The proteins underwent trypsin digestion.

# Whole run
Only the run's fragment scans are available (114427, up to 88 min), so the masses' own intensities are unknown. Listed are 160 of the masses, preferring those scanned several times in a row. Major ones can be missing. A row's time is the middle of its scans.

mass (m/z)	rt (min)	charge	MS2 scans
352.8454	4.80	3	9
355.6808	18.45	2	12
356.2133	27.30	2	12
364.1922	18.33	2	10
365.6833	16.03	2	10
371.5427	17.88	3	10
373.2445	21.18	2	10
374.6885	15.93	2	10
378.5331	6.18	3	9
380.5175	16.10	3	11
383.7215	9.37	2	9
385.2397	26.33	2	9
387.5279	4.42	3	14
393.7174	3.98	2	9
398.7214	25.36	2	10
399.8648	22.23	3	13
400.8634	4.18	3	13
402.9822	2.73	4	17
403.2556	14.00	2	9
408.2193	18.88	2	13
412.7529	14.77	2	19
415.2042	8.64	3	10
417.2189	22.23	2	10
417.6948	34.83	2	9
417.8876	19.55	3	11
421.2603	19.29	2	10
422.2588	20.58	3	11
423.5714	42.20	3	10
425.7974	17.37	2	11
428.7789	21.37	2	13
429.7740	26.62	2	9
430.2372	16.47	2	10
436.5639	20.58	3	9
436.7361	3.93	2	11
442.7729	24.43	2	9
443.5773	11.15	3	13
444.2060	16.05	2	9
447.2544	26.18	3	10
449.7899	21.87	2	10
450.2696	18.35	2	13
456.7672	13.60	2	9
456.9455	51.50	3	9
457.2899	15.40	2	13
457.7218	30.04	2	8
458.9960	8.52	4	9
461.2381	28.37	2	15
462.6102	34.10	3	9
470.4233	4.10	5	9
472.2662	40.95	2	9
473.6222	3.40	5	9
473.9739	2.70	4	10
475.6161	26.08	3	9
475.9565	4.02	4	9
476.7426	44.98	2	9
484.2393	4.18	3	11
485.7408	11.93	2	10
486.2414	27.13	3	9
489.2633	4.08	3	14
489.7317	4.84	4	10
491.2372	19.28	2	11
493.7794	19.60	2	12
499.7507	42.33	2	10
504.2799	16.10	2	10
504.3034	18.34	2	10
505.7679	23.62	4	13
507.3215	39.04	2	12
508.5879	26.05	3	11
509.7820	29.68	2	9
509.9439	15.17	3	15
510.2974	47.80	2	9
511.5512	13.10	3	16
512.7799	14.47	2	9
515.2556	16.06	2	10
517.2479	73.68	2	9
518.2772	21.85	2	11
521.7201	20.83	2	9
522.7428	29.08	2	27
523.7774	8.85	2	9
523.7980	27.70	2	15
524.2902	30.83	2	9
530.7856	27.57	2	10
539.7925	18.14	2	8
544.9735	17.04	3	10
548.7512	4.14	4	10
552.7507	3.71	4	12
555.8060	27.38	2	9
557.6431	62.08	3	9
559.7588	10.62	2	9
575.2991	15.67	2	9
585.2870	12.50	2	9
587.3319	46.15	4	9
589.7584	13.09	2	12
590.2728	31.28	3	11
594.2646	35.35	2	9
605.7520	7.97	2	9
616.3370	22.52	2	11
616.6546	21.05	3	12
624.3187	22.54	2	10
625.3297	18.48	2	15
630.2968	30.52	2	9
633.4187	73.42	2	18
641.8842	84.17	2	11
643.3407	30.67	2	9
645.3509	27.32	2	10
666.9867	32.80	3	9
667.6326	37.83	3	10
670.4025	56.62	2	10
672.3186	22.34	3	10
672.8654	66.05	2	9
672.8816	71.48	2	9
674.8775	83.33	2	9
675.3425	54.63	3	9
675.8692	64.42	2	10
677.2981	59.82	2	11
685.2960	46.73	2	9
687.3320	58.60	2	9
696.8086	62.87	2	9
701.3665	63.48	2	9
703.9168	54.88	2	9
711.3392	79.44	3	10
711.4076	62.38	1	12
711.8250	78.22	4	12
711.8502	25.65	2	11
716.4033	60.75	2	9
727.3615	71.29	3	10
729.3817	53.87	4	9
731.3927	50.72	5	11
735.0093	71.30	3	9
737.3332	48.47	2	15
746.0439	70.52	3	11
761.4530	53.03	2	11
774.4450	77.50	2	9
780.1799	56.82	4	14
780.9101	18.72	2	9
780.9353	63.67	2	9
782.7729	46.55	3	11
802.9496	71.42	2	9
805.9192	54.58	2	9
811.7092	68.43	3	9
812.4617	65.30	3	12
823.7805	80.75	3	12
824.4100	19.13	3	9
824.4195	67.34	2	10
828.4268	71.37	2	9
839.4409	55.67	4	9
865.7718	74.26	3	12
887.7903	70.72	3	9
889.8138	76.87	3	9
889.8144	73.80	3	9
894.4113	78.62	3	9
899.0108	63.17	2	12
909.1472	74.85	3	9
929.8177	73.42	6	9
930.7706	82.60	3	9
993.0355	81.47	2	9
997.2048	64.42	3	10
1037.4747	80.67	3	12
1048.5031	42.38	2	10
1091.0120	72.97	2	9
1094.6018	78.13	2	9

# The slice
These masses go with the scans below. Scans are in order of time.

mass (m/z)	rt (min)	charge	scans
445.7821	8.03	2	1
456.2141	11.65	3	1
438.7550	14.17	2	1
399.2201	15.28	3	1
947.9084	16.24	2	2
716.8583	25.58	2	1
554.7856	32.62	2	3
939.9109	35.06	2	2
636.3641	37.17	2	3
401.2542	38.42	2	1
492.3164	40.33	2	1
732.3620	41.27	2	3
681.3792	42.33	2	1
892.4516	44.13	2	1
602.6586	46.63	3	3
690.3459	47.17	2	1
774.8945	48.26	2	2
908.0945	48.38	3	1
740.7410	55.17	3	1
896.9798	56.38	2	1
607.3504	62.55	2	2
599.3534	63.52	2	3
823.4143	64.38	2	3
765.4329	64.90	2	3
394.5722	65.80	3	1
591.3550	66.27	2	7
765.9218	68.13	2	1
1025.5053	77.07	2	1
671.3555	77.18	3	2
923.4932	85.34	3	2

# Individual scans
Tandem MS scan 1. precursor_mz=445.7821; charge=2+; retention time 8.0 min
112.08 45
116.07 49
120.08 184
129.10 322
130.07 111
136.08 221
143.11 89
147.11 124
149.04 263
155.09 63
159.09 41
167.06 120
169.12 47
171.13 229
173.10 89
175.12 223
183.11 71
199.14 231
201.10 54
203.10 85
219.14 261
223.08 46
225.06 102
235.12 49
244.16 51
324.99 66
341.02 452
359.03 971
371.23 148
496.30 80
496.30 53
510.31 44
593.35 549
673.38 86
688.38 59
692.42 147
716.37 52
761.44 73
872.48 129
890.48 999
Ranked matches:
1. VVVPHALR (98%)
Fragment matches: 175.12: y1, 199.14: b2, 496.30: y4, 593.35: y5, 692.42: y6

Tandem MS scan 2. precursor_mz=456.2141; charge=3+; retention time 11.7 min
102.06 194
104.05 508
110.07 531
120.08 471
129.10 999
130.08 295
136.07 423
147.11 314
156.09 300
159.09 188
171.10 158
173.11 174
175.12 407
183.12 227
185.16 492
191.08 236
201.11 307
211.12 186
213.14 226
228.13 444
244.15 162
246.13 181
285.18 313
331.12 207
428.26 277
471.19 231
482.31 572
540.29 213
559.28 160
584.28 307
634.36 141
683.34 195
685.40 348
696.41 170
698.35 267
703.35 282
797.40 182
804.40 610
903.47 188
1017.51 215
Ranked matches:
1. MSMNVTYHEVR (99%)
Fragment matches: 102.06: Imm-E, 104.05: Imm-M, 110.07: Imm-H, 136.07: Imm-Y, 175.12: y1, 191.08: a2, 540.29: y4, 703.35: y5, 804.40: y6, 903.47: y7, 1017.51: y8

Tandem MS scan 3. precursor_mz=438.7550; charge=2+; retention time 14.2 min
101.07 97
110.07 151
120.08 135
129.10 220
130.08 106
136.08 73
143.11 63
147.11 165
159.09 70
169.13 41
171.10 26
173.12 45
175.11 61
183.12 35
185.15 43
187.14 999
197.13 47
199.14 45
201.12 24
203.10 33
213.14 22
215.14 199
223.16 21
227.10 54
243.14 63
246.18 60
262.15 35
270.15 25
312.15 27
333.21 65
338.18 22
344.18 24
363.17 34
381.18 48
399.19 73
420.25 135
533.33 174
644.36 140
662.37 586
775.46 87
Ranked matches:
1. TLELSSVK (99%)
Fragment matches: 147.11: y1, 187.14: a2, 197.13: b2-H2O, 201.12: int LS, 215.14: b2, 243.14: int LE, 246.18: y2, 333.21: y3, 344.18: b3, 420.25: y4, 533.33: y5, 644.36: y6-H2O, 662.37: y6, 775.46: y7

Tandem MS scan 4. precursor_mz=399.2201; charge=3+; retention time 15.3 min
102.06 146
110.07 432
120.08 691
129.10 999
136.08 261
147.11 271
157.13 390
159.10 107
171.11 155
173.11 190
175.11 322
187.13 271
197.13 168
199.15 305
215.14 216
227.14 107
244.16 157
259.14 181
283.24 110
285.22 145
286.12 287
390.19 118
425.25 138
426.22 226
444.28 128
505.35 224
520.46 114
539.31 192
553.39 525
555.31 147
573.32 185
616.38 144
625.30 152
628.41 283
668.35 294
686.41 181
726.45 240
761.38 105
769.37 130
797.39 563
Ranked matches:
1. LTAIEELGHGR (99%)
Fragment matches: 102.06: Imm-E, 110.07: Imm-H, 197.13: b2-H2O, 215.14: b2, 426.22: y4, 539.31: y5, 668.35: y6, 797.39: y7

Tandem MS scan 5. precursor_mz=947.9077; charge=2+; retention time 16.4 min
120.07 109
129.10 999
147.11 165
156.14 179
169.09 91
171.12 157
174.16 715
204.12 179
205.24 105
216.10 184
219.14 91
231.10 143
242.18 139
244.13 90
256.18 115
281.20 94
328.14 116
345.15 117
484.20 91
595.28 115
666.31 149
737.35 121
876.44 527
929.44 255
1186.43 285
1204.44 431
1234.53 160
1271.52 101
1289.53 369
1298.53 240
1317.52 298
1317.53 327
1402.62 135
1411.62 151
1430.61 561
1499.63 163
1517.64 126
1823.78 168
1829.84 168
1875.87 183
Ranked matches:
1. APEGELGDNM(ox)QAAFDEGK (90%)
Fragment matches: 129.10: y1-H2O, 484.20: b5, 595.28: y5, 666.31: y6, 737.35: y7, 1234.53: y12-CH4SO, 1298.53: y12, 1411.62: y13, 1430.61: b14-NH3, 1823.78: y17

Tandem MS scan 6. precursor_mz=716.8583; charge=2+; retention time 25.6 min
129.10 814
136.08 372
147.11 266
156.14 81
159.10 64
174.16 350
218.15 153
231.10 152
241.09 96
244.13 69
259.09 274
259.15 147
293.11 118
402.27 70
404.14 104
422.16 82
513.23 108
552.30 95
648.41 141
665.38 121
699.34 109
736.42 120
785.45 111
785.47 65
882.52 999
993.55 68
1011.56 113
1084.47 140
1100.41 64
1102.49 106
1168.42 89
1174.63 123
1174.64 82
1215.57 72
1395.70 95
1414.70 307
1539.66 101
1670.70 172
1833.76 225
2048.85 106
Ranked matches:
1. EEYEPHFVALAK (99%)
Fragment matches: 136.08: Imm-Y, 218.15: y2, 231.10: a2, 259.09: b2, 293.11: int EY, 402.27: y4, 404.14: b3-H2O, 422.16: b3, 648.41: y6, 665.38: int PHFVAL, 785.47: y7, 882.52: y8, 993.55: y9-H2O, 1011.56: y9, 1084.47: b9-H2O, 1102.49: b9, 1174.63: y10, 1215.57: b10

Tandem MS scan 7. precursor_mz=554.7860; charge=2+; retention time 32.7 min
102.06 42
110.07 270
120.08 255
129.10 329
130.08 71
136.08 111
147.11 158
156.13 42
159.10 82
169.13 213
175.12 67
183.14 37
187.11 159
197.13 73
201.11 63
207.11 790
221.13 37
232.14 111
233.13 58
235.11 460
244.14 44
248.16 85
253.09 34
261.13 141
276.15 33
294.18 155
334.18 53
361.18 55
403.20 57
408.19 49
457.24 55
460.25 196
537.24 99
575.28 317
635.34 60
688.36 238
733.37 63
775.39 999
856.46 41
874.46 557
Ranked matches:
1. SFVSIDVEGR (99%)
Fragment matches: 102.06: Imm-E, 120.08: Imm-F, 175.12: y1, 207.11: a2, 232.14: y2, 235.11: b2, 334.18: b3, 361.18: y3, 403.20: b4-H2O, 460.25: y4, 575.28: y5, 688.36: y6, 775.39: y7, 856.46: y8-H2O, 874.46: y8

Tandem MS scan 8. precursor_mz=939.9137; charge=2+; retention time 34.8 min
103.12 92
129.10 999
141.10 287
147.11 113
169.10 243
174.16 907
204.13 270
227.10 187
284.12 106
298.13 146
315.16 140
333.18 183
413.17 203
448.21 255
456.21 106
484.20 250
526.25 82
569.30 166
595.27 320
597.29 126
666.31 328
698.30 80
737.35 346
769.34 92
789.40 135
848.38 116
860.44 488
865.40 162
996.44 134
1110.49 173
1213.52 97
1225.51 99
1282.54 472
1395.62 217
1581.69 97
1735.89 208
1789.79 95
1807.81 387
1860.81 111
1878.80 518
Compared with scan 5, this peptide measures about 15.99 Da lighter. Recurring here: scan 5's b5, y5, y6 and y7. Moved by the same mass: scan 5's y12 to 1282.54, y13 to 1395.62.
Ranked matches:
1. APEGELGDNMQAAFDEGK (99%)
Fragment matches: 129.10: y1-H2O, 141.10: a2, 147.11: y1, 169.10: b2, 204.13: y2, 227.10: int PE, 284.12: int PEG, 315.16: y3-H2O, 333.18: y3, 413.17: int PEGE, 448.21: y4, 456.21: a5, 484.20: b5, 526.25: int PEGEL, 569.30: a6, 595.27: y5, 597.29: b6, 666.31: y6, 737.35: y7, 769.34: b8, 848.38: y8-NH3, 865.40: y8, 996.44: y9, 1110.49: y10, 1213.52: b12, 1225.51: y11, 1282.54: y12, 1395.62: y13, 1581.69: y15, 1789.79: y17-H2O

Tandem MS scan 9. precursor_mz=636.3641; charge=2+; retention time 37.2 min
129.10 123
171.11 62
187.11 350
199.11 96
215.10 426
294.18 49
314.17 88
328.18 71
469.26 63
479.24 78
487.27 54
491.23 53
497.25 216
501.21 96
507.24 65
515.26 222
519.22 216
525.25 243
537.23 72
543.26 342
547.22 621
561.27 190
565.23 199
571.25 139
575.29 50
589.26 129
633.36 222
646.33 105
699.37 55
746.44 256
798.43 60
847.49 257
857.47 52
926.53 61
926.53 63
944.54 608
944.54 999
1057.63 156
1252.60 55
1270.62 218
Ranked matches:
1. DVLPTLTSAQVK (90%)
Fragment matches: 129.10: y1-H2O, 187.11: a2, 215.10: b2, 633.36: y6, 746.44: y7, 847.49: y8, 926.53: y9-H2O, 944.54: y9, 1057.63: y10

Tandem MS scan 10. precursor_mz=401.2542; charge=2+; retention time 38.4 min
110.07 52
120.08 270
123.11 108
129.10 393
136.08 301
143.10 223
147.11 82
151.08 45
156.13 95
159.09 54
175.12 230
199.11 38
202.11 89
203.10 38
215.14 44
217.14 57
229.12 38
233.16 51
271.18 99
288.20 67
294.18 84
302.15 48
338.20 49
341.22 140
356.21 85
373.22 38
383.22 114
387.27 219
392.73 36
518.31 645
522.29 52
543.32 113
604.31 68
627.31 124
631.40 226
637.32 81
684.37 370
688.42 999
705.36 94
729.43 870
Ranked matches:
1. LGIMVIR (99%)
Fragment matches: 175.12: y1, 271.18: y2-NH3, 288.20: y2, 302.15: int GIM, 387.27: y3, 518.31: y4, 631.40: y5, 688.42: y6

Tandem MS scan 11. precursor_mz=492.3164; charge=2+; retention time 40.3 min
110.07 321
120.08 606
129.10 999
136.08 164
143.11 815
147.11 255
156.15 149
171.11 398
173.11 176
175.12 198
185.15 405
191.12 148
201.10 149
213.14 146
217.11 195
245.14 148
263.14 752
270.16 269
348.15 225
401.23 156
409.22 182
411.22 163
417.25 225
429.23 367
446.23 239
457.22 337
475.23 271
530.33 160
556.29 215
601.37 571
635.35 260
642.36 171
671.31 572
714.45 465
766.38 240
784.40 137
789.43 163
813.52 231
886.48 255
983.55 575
Ranked matches:
1. GIVIALVGNK (99%)
Fragment matches: 129.10: y1-H2O, 171.11: b2, 417.25: y4, 530.33: y5, 601.37: y6, 714.45: y7, 813.52: y8

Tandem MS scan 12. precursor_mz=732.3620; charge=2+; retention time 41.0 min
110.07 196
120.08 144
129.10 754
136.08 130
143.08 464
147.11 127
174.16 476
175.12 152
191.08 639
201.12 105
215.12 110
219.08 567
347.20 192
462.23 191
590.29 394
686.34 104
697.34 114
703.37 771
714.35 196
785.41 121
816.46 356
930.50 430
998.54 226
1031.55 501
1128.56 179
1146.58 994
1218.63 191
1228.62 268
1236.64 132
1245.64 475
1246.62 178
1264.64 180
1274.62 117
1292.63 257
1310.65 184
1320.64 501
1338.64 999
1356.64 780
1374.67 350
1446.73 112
Ranked matches:
1. SMVDTNLLQDATR (99%)
Fragment matches: 175.12: y1, 191.08: a2, 219.08: b2, 347.20: y3, 462.23: y4, 590.29: y5, 686.34: y6-NH3, 703.37: y6, 816.46: y7, 930.50: y8, 1031.55: y9, 1128.56: y10-H2O, 1146.58: y10, 1228.62: y11-NH3, 1245.64: y11

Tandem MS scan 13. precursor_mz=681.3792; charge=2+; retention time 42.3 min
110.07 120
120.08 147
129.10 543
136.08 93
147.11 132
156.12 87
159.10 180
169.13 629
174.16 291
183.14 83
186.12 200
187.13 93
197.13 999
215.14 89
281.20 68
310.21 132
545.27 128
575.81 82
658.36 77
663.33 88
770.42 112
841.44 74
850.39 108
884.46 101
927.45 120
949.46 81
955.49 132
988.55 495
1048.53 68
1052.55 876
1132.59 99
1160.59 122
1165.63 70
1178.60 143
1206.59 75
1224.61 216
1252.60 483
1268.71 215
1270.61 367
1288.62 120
Ranked matches:
1. PVIPAYNVLM(ox)TK (80%)
2. another sequence or form (20%)
Fragment matches: 129.10: y1-H2O, 136.08: Imm-Y, 197.13: b2, 310.21: b3, 545.27: int PAYNV, 658.36: int PAYNVL, 884.46: y7, 955.49: y8, 988.55: y9-CH4SO, 1052.55: y9, 1165.63: y10

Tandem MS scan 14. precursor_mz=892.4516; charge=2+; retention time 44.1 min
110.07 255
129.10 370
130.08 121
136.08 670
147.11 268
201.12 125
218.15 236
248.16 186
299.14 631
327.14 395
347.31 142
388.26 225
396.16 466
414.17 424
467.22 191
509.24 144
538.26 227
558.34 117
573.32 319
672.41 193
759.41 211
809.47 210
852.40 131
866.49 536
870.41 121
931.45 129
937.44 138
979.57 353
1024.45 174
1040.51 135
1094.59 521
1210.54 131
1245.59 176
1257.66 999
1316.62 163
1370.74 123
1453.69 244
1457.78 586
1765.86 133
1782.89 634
Ranked matches:
1. YYSIYDLGHNAVGLAK (99%)
Fragment matches: 110.07: Imm-H, 136.08: Imm-Y, 201.12: y2-NH3, 218.15: y2, 299.14: a2, 327.14: b2, 388.26: y4, 396.16: b3-H2O, 414.17: b3, 509.24: b4-H2O, 672.41: y7, 809.47: y8, 866.49: y9, 979.57: y10, 1094.59: y11, 1257.66: y12, 1370.74: y13, 1453.69: b13, 1457.78: y14

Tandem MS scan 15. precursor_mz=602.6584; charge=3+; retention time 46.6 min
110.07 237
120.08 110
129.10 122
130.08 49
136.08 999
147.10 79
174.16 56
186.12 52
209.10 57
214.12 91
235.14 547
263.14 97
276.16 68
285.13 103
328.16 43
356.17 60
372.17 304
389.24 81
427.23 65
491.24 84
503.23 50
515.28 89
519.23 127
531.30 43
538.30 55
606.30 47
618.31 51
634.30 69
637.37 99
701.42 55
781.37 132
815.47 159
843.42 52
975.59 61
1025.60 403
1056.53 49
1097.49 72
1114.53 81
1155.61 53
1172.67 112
Ranked matches:
1. YVYAHFPINVNVIEK (99%)
Fragment matches: 110.07: Imm-H, 120.08: Imm-F, 129.10: y1-H2O, 136.08: Imm-Y, 186.12: int NV-CO, 209.10: int AH, 214.12: int NV, 235.14: a2, 263.14: b2, 276.16: y2, 285.13: int HF, 328.16: int NVN, 356.17: int AHF, 372.17: int YAH, 389.24: y3, 427.23: int NVNV, 515.28: y13+++, 519.23: int YAHF, 606.30: a5, 634.30: b5, 637.37: int PINVNV, 701.42: y6, 781.37: b6, 815.47: y7, 1025.60: y9, 1172.67: y10

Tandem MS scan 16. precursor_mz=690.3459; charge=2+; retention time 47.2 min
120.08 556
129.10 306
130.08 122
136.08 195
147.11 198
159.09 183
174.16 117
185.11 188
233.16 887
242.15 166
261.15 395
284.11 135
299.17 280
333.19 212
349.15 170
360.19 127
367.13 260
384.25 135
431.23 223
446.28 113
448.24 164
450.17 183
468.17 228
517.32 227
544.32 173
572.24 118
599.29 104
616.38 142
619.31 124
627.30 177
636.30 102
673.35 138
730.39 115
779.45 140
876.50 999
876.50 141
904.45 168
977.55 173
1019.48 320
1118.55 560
Ranked matches:
1. EDGTTPYVALWK (99%)
Fragment matches: 136.08: Imm-Y, 147.11: y1, 159.09: Imm-W, 333.19: y2, 360.19: int PYV, 431.23: int PYVA, 446.28: y3, 517.32: y4, 616.38: y5, 730.39: int PYVALW, 779.45: y6, 876.50: y7, 977.55: y8

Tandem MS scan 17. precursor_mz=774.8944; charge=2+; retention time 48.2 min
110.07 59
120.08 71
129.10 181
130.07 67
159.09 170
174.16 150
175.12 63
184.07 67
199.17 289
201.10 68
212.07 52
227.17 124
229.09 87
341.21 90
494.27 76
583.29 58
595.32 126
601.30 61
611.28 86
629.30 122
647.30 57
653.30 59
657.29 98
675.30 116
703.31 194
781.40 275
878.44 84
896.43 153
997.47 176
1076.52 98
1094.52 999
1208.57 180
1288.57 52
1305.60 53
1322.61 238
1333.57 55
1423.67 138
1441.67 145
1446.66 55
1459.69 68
Ranked matches:
1. LINNPTDWTATFR (99%)
Fragment matches: 120.08: Imm-F, 159.09: Imm-W, 227.17: b2, 229.09: int NN, 341.21: b3, 494.27: y4, 595.32: y5, 653.30: y11-NH3++, 781.40: y6, 896.43: y7, 997.47: y8, 1076.52: y9-H2O, 1094.52: y9, 1208.57: y10, 1305.60: y11-NH3, 1322.61: y11

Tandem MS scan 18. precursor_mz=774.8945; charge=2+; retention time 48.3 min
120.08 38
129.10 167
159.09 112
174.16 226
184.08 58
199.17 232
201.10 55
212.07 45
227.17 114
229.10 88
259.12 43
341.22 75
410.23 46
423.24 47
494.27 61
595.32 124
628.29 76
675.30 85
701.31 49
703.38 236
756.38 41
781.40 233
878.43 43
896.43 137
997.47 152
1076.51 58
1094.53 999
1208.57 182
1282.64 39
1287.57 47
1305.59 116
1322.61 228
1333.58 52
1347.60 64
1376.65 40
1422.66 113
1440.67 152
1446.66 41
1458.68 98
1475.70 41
The same precursor as scan 17 and at about the same time. The peaks in common include scan 17's y4, y5, y6, y7, y8, y9, y10 and y11.
Ranked matches:
1. LINNPTDWTATFR (99%)
Fragment matches: 120.08: Imm-F, 159.09: Imm-W, 227.17: b2, 341.22: b3, 423.24: y3, 494.27: y4, 595.32: y5, 781.40: y6, 896.43: y7, 997.47: y8, 1076.51: y9-H2O, 1094.53: y9, 1208.57: y10, 1305.59: y11-NH3, 1322.61: y11

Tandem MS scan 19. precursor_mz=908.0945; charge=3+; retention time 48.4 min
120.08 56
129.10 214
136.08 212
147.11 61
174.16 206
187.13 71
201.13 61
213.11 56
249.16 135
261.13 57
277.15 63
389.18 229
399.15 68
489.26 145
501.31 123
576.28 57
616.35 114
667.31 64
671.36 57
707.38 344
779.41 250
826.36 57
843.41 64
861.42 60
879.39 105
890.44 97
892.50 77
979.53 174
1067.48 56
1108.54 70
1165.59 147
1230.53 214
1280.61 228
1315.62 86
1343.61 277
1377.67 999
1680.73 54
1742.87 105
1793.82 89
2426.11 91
Ranked matches:
1. YLQEELSHDDLPN(deam)GESLYDVVQR at M+2 (90%)
Fragment matches: 136.08: Imm-Y, 249.16: a2, 399.15: int PN(deam)GE, 501.31: y4, 616.35: y5, 779.41: y6, 892.50: y7, 979.53: y8, 1165.59: y10, 1230.53: b10, 1280.61: y11, 1315.62: a11, 1343.61: b11, 1377.67: y12, 2426.11: y21-H2O

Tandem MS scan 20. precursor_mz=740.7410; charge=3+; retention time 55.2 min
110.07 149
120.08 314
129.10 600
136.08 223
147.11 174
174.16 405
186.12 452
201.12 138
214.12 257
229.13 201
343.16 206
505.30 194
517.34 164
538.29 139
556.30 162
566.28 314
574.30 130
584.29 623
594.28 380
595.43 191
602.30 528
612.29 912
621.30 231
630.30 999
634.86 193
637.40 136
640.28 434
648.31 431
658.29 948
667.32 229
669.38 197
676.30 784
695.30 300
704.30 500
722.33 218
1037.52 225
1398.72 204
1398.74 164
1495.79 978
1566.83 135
Ranked matches:
1. NVEVVIAPPAAYLDHAVSLNK (80%)
2. another sequence or form (20%)
Fragment matches: 110.07: Imm-H, 129.10: y1-H2O, 136.08: Imm-Y, 147.11: y1, 186.12: a2, 214.12: b2, 343.16: b3, 1398.74: y13, 1495.79: y14, 1566.83: y15

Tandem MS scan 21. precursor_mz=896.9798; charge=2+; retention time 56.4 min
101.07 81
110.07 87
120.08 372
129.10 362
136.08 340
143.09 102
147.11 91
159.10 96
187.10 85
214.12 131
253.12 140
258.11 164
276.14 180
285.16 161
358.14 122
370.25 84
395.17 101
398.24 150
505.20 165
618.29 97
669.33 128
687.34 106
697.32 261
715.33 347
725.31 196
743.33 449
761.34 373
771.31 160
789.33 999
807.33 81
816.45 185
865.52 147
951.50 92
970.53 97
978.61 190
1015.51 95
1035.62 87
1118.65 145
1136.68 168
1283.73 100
Ranked matches:
1. AAAALKPELLGTFQEYA (99%)
Fragment matches: 101.07: Imm-Q, 120.08: Imm-F, 136.08: Imm-Y, 214.12: b3, 253.12: y2, 285.16: b4, 370.25: a5, 398.24: b5, 865.52: b9, 978.61: b10, 1035.62: b11, 1118.65: b12-H2O, 1136.68: b12, 1283.73: b13

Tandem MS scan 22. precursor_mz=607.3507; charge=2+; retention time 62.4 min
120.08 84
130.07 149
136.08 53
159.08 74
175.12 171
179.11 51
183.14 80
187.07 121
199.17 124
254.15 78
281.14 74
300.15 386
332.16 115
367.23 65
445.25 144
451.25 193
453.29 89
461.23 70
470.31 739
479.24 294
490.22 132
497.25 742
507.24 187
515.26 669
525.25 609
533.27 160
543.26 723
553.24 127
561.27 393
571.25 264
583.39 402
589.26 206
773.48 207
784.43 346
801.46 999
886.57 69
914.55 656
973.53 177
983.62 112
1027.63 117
Ranked matches:
1. ADLLW(diox)IPVVR (90%)
Fragment matches: 175.12: y1, 187.07: b2, 300.15: b3, 445.25: int LLW(diox), 453.29: y4-NH3, 470.31: y4, 583.39: y5, 784.43: y6-NH3, 801.46: y6, 914.55: y7, 1027.63: y8

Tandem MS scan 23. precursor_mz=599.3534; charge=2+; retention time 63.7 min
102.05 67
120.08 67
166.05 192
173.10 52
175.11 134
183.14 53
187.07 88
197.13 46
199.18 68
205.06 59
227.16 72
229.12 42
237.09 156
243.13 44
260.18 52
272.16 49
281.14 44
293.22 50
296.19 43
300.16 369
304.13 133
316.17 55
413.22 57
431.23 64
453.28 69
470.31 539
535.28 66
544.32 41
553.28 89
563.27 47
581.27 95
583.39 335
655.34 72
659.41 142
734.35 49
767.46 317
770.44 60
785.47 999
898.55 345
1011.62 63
Against scan 22, the neutral mass is about 15.99 Da lighter. The peaks in common include scan 22's b2, b3, y4 and y5. Shifted by that mass: scan 22's y6 to 785.47, y7 to 898.55.
Ranked matches:
1. ADLLW(ox)IPVVR (90%)
Fragment matches: 187.07: b2, 197.13: int PV, 272.16: a3, 300.16: b3, 316.17: int LW(ox), 413.22: int W(ox)IP, 453.28: y4-NH3, 470.31: y4, 583.39: y5, 785.47: y6, 898.55: y7

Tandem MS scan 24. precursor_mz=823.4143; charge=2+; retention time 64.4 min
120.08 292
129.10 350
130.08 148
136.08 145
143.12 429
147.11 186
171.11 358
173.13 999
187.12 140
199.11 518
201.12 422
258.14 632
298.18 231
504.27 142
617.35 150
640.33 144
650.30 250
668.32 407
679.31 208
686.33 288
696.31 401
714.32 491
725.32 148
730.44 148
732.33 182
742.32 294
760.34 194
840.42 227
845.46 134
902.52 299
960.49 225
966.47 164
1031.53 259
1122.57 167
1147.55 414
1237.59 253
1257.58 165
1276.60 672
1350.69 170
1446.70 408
Ranked matches:
1. SIGIEDADDLLEDIK (99%)
Fragment matches: 173.13: a2, 201.12: b2, 258.14: b3, 504.27: y4, 617.35: y5, 668.32: b7-H2O, 686.33: b7, 730.44: y6, 845.46: y7, 960.49: y8, 1031.53: y9, 1257.58: y11-H2O

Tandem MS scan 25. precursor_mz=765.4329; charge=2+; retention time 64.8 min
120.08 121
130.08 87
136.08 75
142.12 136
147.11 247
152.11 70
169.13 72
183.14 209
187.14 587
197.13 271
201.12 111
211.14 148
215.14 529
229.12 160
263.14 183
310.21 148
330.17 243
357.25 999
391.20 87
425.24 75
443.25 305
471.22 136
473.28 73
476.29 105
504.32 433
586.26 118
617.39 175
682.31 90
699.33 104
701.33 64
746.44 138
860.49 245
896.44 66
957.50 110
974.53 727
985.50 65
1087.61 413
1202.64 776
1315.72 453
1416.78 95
Ranked matches:
1. LTLDINNELFPIK (99%)
Fragment matches: 120.08: Imm-F, 130.08: y1-NH3, 147.11: y1, 187.14: a2, 197.13: b2-H2O, 201.12: int LD-CO, 215.14: b2, 229.12: int LD, 310.21: b3-H2O, 330.17: int TLD, 357.25: y3, 425.24: b4-H2O, 443.25: b4, 471.22: int INNE, 504.32: y4, 617.39: y5, 746.44: y6, 860.49: y7, 896.44: b8-NH3, 957.50: y8-NH3, 974.53: y8, 1087.61: y9, 1202.64: y10, 1315.72: y11, 1416.78: y12

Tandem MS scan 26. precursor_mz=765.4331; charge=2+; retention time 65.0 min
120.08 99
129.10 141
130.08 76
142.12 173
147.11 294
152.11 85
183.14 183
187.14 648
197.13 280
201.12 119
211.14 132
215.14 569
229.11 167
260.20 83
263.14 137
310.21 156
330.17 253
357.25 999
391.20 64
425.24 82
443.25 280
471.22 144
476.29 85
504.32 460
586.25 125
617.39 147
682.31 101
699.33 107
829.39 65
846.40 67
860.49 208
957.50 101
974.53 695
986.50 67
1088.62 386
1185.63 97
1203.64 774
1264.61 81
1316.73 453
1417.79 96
The same precursor as scan 25 and at about the same time. The peaks in common include that scan's b2, b4, y1, y3, y4, y7 and y8.
Ranked matches:
1. LTLDINNELFPIK (99%)
Fragment matches: 120.08: Imm-F, 130.08: y1-NH3, 147.11: y1, 187.14: a2, 197.13: b2-H2O, 211.14: int PI, 215.14: b2, 260.20: y2, 310.21: b3-H2O, 330.17: int TLD, 357.25: y3, 425.24: b4-H2O, 443.25: b4, 471.22: int INNE, 504.32: y4, 860.49: y7, 957.50: y8-NH3, 974.53: y8, 1185.63: y10-NH3

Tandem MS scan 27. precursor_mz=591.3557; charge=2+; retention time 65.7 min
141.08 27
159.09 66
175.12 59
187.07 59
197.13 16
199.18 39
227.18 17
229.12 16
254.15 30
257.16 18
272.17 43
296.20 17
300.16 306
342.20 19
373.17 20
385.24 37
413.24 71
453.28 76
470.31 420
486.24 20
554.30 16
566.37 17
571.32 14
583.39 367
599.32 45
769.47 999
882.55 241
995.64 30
Against scan 23, the neutral mass is about 16.00 Da lighter. Shared peaks include that scan's b2, b3, y4 and y5. Moved by the same mass: scan 23's y6 to 769.47, y7 to 882.55.
Ranked matches:
1. ADLLWIPVVR (99%)
Fragment matches: 175.12: y1, 187.07: b2, 197.13: int PV, 199.18: int LL-CO, 227.18: int LL, 229.12: int DL, 257.16: y2-NH3, 296.20: int PVV, 300.16: b3, 342.20: int DLL, 385.24: a4, 413.24: b4, 453.28: y4-NH3, 470.31: y4, 566.37: y5-NH3, 571.32: a5, 583.39: y5, 599.32: b5, 769.47: y6, 882.55: y7, 995.64: y8

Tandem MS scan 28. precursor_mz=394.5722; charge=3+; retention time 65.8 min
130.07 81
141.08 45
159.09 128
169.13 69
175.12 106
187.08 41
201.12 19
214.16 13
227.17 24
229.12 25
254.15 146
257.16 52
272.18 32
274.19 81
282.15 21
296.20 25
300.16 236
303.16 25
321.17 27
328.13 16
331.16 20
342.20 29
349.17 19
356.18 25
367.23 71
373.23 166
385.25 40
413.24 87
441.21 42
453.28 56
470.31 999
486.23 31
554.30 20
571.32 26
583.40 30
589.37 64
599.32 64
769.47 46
Same neutral mass as scan 27, in a different charge state and at about the same time. Shared peaks include that scan's b3, b4, b5, y1, y4, y5 and y6.
Ranked matches:
1. ADLLWIPVVR (99%)
Fragment matches: 159.09: Imm-W, 175.12: y1, 201.12: int DL-CO, 229.12: int DL, 257.16: y2-NH3, 274.19: y2, 282.15: b3-H2O, 296.20: int PVV, 300.16: b3, 342.20: int DLL, 385.25: y6++, 413.24: b4, 453.28: y4-NH3, 470.31: y4, 571.32: a5, 583.40: y5, 599.32: b5, 769.47: y6

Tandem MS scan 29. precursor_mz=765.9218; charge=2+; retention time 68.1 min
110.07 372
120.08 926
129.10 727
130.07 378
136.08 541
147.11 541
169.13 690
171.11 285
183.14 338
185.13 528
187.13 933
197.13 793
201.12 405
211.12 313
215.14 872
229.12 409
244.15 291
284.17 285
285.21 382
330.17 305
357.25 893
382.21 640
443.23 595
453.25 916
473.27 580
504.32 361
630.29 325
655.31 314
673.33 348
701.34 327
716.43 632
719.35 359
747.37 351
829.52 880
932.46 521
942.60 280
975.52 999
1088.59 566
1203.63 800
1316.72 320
Compared with scan 26, this peptide measures about 0.98 Da heavier. Recurring here: scan 26's b2, y1, y3 and y4. Moved by the same mass: that scan's y8 to 975.52.
Ranked matches:
1. LTLDINN(deam)ELFPIK (55%)
2. LTLDIN(deam)NELFPIK (40%)
Fragment matches (top candidate): 120.08: Imm-F, 147.11: y1, 197.13: b2-H2O, 215.14: b2, 330.17: int TLD, 357.25: y3, 504.32: y4, 975.52: y8, 1088.59: y9, 1203.63: y10, 1316.72: y11

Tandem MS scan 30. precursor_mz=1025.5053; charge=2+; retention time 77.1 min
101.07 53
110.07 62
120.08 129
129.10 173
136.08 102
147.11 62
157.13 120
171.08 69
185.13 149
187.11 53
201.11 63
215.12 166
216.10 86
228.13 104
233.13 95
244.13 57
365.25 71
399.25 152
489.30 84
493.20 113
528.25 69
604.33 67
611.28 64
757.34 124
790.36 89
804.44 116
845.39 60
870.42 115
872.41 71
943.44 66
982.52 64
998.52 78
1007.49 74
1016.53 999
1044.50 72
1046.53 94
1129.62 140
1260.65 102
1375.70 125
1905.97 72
Ranked matches:
1. ALLDDFDMIPDSLDTQIK (99%)
Fragment matches: 101.07: Imm-Q, 120.08: Imm-F, 147.11: y1, 157.13: a2, 185.13: b2, 489.30: y4, 604.33: y5, 790.36: b7, 804.44: y7, 998.52: y9-H2O, 1016.53: y9, 1129.62: y10, 1260.65: y11

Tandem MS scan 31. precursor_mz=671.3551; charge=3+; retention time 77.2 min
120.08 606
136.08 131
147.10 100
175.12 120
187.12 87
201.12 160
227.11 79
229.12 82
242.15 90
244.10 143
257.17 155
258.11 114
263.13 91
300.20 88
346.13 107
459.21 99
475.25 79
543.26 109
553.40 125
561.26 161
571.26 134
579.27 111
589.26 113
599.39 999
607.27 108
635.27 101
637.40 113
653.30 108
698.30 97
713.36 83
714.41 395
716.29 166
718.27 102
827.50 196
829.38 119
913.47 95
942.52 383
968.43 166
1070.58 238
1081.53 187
Ranked matches:
1. EQISEEILQDIDPTLLR (99%)
Fragment matches: 175.12: y1, 229.12: int DI, 242.15: int QI, 258.11: b2, 300.20: y5++, 346.13: int SEE, 459.21: int ISEE, 599.39: y5, 698.30: b6-H2O, 714.41: y6, 827.50: y7, 942.52: y8, 1070.58: y9

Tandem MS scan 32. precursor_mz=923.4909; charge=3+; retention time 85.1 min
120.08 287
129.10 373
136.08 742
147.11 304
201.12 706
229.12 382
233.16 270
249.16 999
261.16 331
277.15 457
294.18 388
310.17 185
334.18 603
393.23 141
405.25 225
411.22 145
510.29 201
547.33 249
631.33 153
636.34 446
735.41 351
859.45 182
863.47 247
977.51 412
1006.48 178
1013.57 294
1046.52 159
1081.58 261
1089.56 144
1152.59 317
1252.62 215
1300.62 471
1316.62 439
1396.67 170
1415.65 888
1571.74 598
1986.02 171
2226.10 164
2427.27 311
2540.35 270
Ranked matches:
1. EVLSLLQHPELLDEADETLLSLYK (90%)
Fragment matches: 136.08: Imm-Y, 147.11: y1, 201.12: a2, 229.12: b2, 310.17: y2, 405.25: y3-H2O, 510.29: y4, 735.41: b13-H2O++, 1081.58: y9, 1986.02: y17, 2427.27: y21, 2540.35: y22

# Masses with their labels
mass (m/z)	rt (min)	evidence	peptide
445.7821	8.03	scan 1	VVVPHALR
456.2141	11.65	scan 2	MSMNVTYHEVR
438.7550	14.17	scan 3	TLELSSVK
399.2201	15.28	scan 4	LTAIEELGHGR
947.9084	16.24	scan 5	APEGELGDNM(ox)QAAFDEGK
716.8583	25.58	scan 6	EEYEPHFVALAK
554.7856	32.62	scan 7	SFVSIDVEGR
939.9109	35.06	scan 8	APEGELGDNMQAAFDEGK
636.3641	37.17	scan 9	DVLPTLTSAQVK
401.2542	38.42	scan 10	LGIMVIR
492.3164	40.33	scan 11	GIVIALVGNK
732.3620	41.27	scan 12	SMVDTNLLQDATR
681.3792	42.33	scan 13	PVIPAYNVLM(ox)TK (uncertain)
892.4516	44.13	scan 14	YYSIYDLGHNAVGLAK
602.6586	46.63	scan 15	YVYAHFPINVNVIEK
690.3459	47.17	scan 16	EDGTTPYVALWK
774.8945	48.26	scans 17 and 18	LINNPTDWTATFR
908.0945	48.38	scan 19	YLQEELSHDDLPN(deam)GESLYDVVQR at M+2
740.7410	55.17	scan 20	NVEVVIAPPAAYLDHAVSLNK (uncertain)
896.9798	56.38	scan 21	AAAALKPELLGTFQEYA
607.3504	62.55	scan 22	ADLLW(diox)IPVVR
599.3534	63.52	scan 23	ADLLW(ox)IPVVR
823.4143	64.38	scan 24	SIGIEDADDLLEDIK
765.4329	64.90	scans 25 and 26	LTLDINNELFPIK
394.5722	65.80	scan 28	ADLLWIPVVR
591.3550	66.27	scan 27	ADLLWIPVVR
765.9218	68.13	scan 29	LTLDINN(deam)ELFPIK (site uncertain)
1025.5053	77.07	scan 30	ALLDDFDMIPDSLDTQIK
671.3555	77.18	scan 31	EQISEEILQDIDPTLLR
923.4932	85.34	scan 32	EVLSLLQHPELLDEADETLLSLYK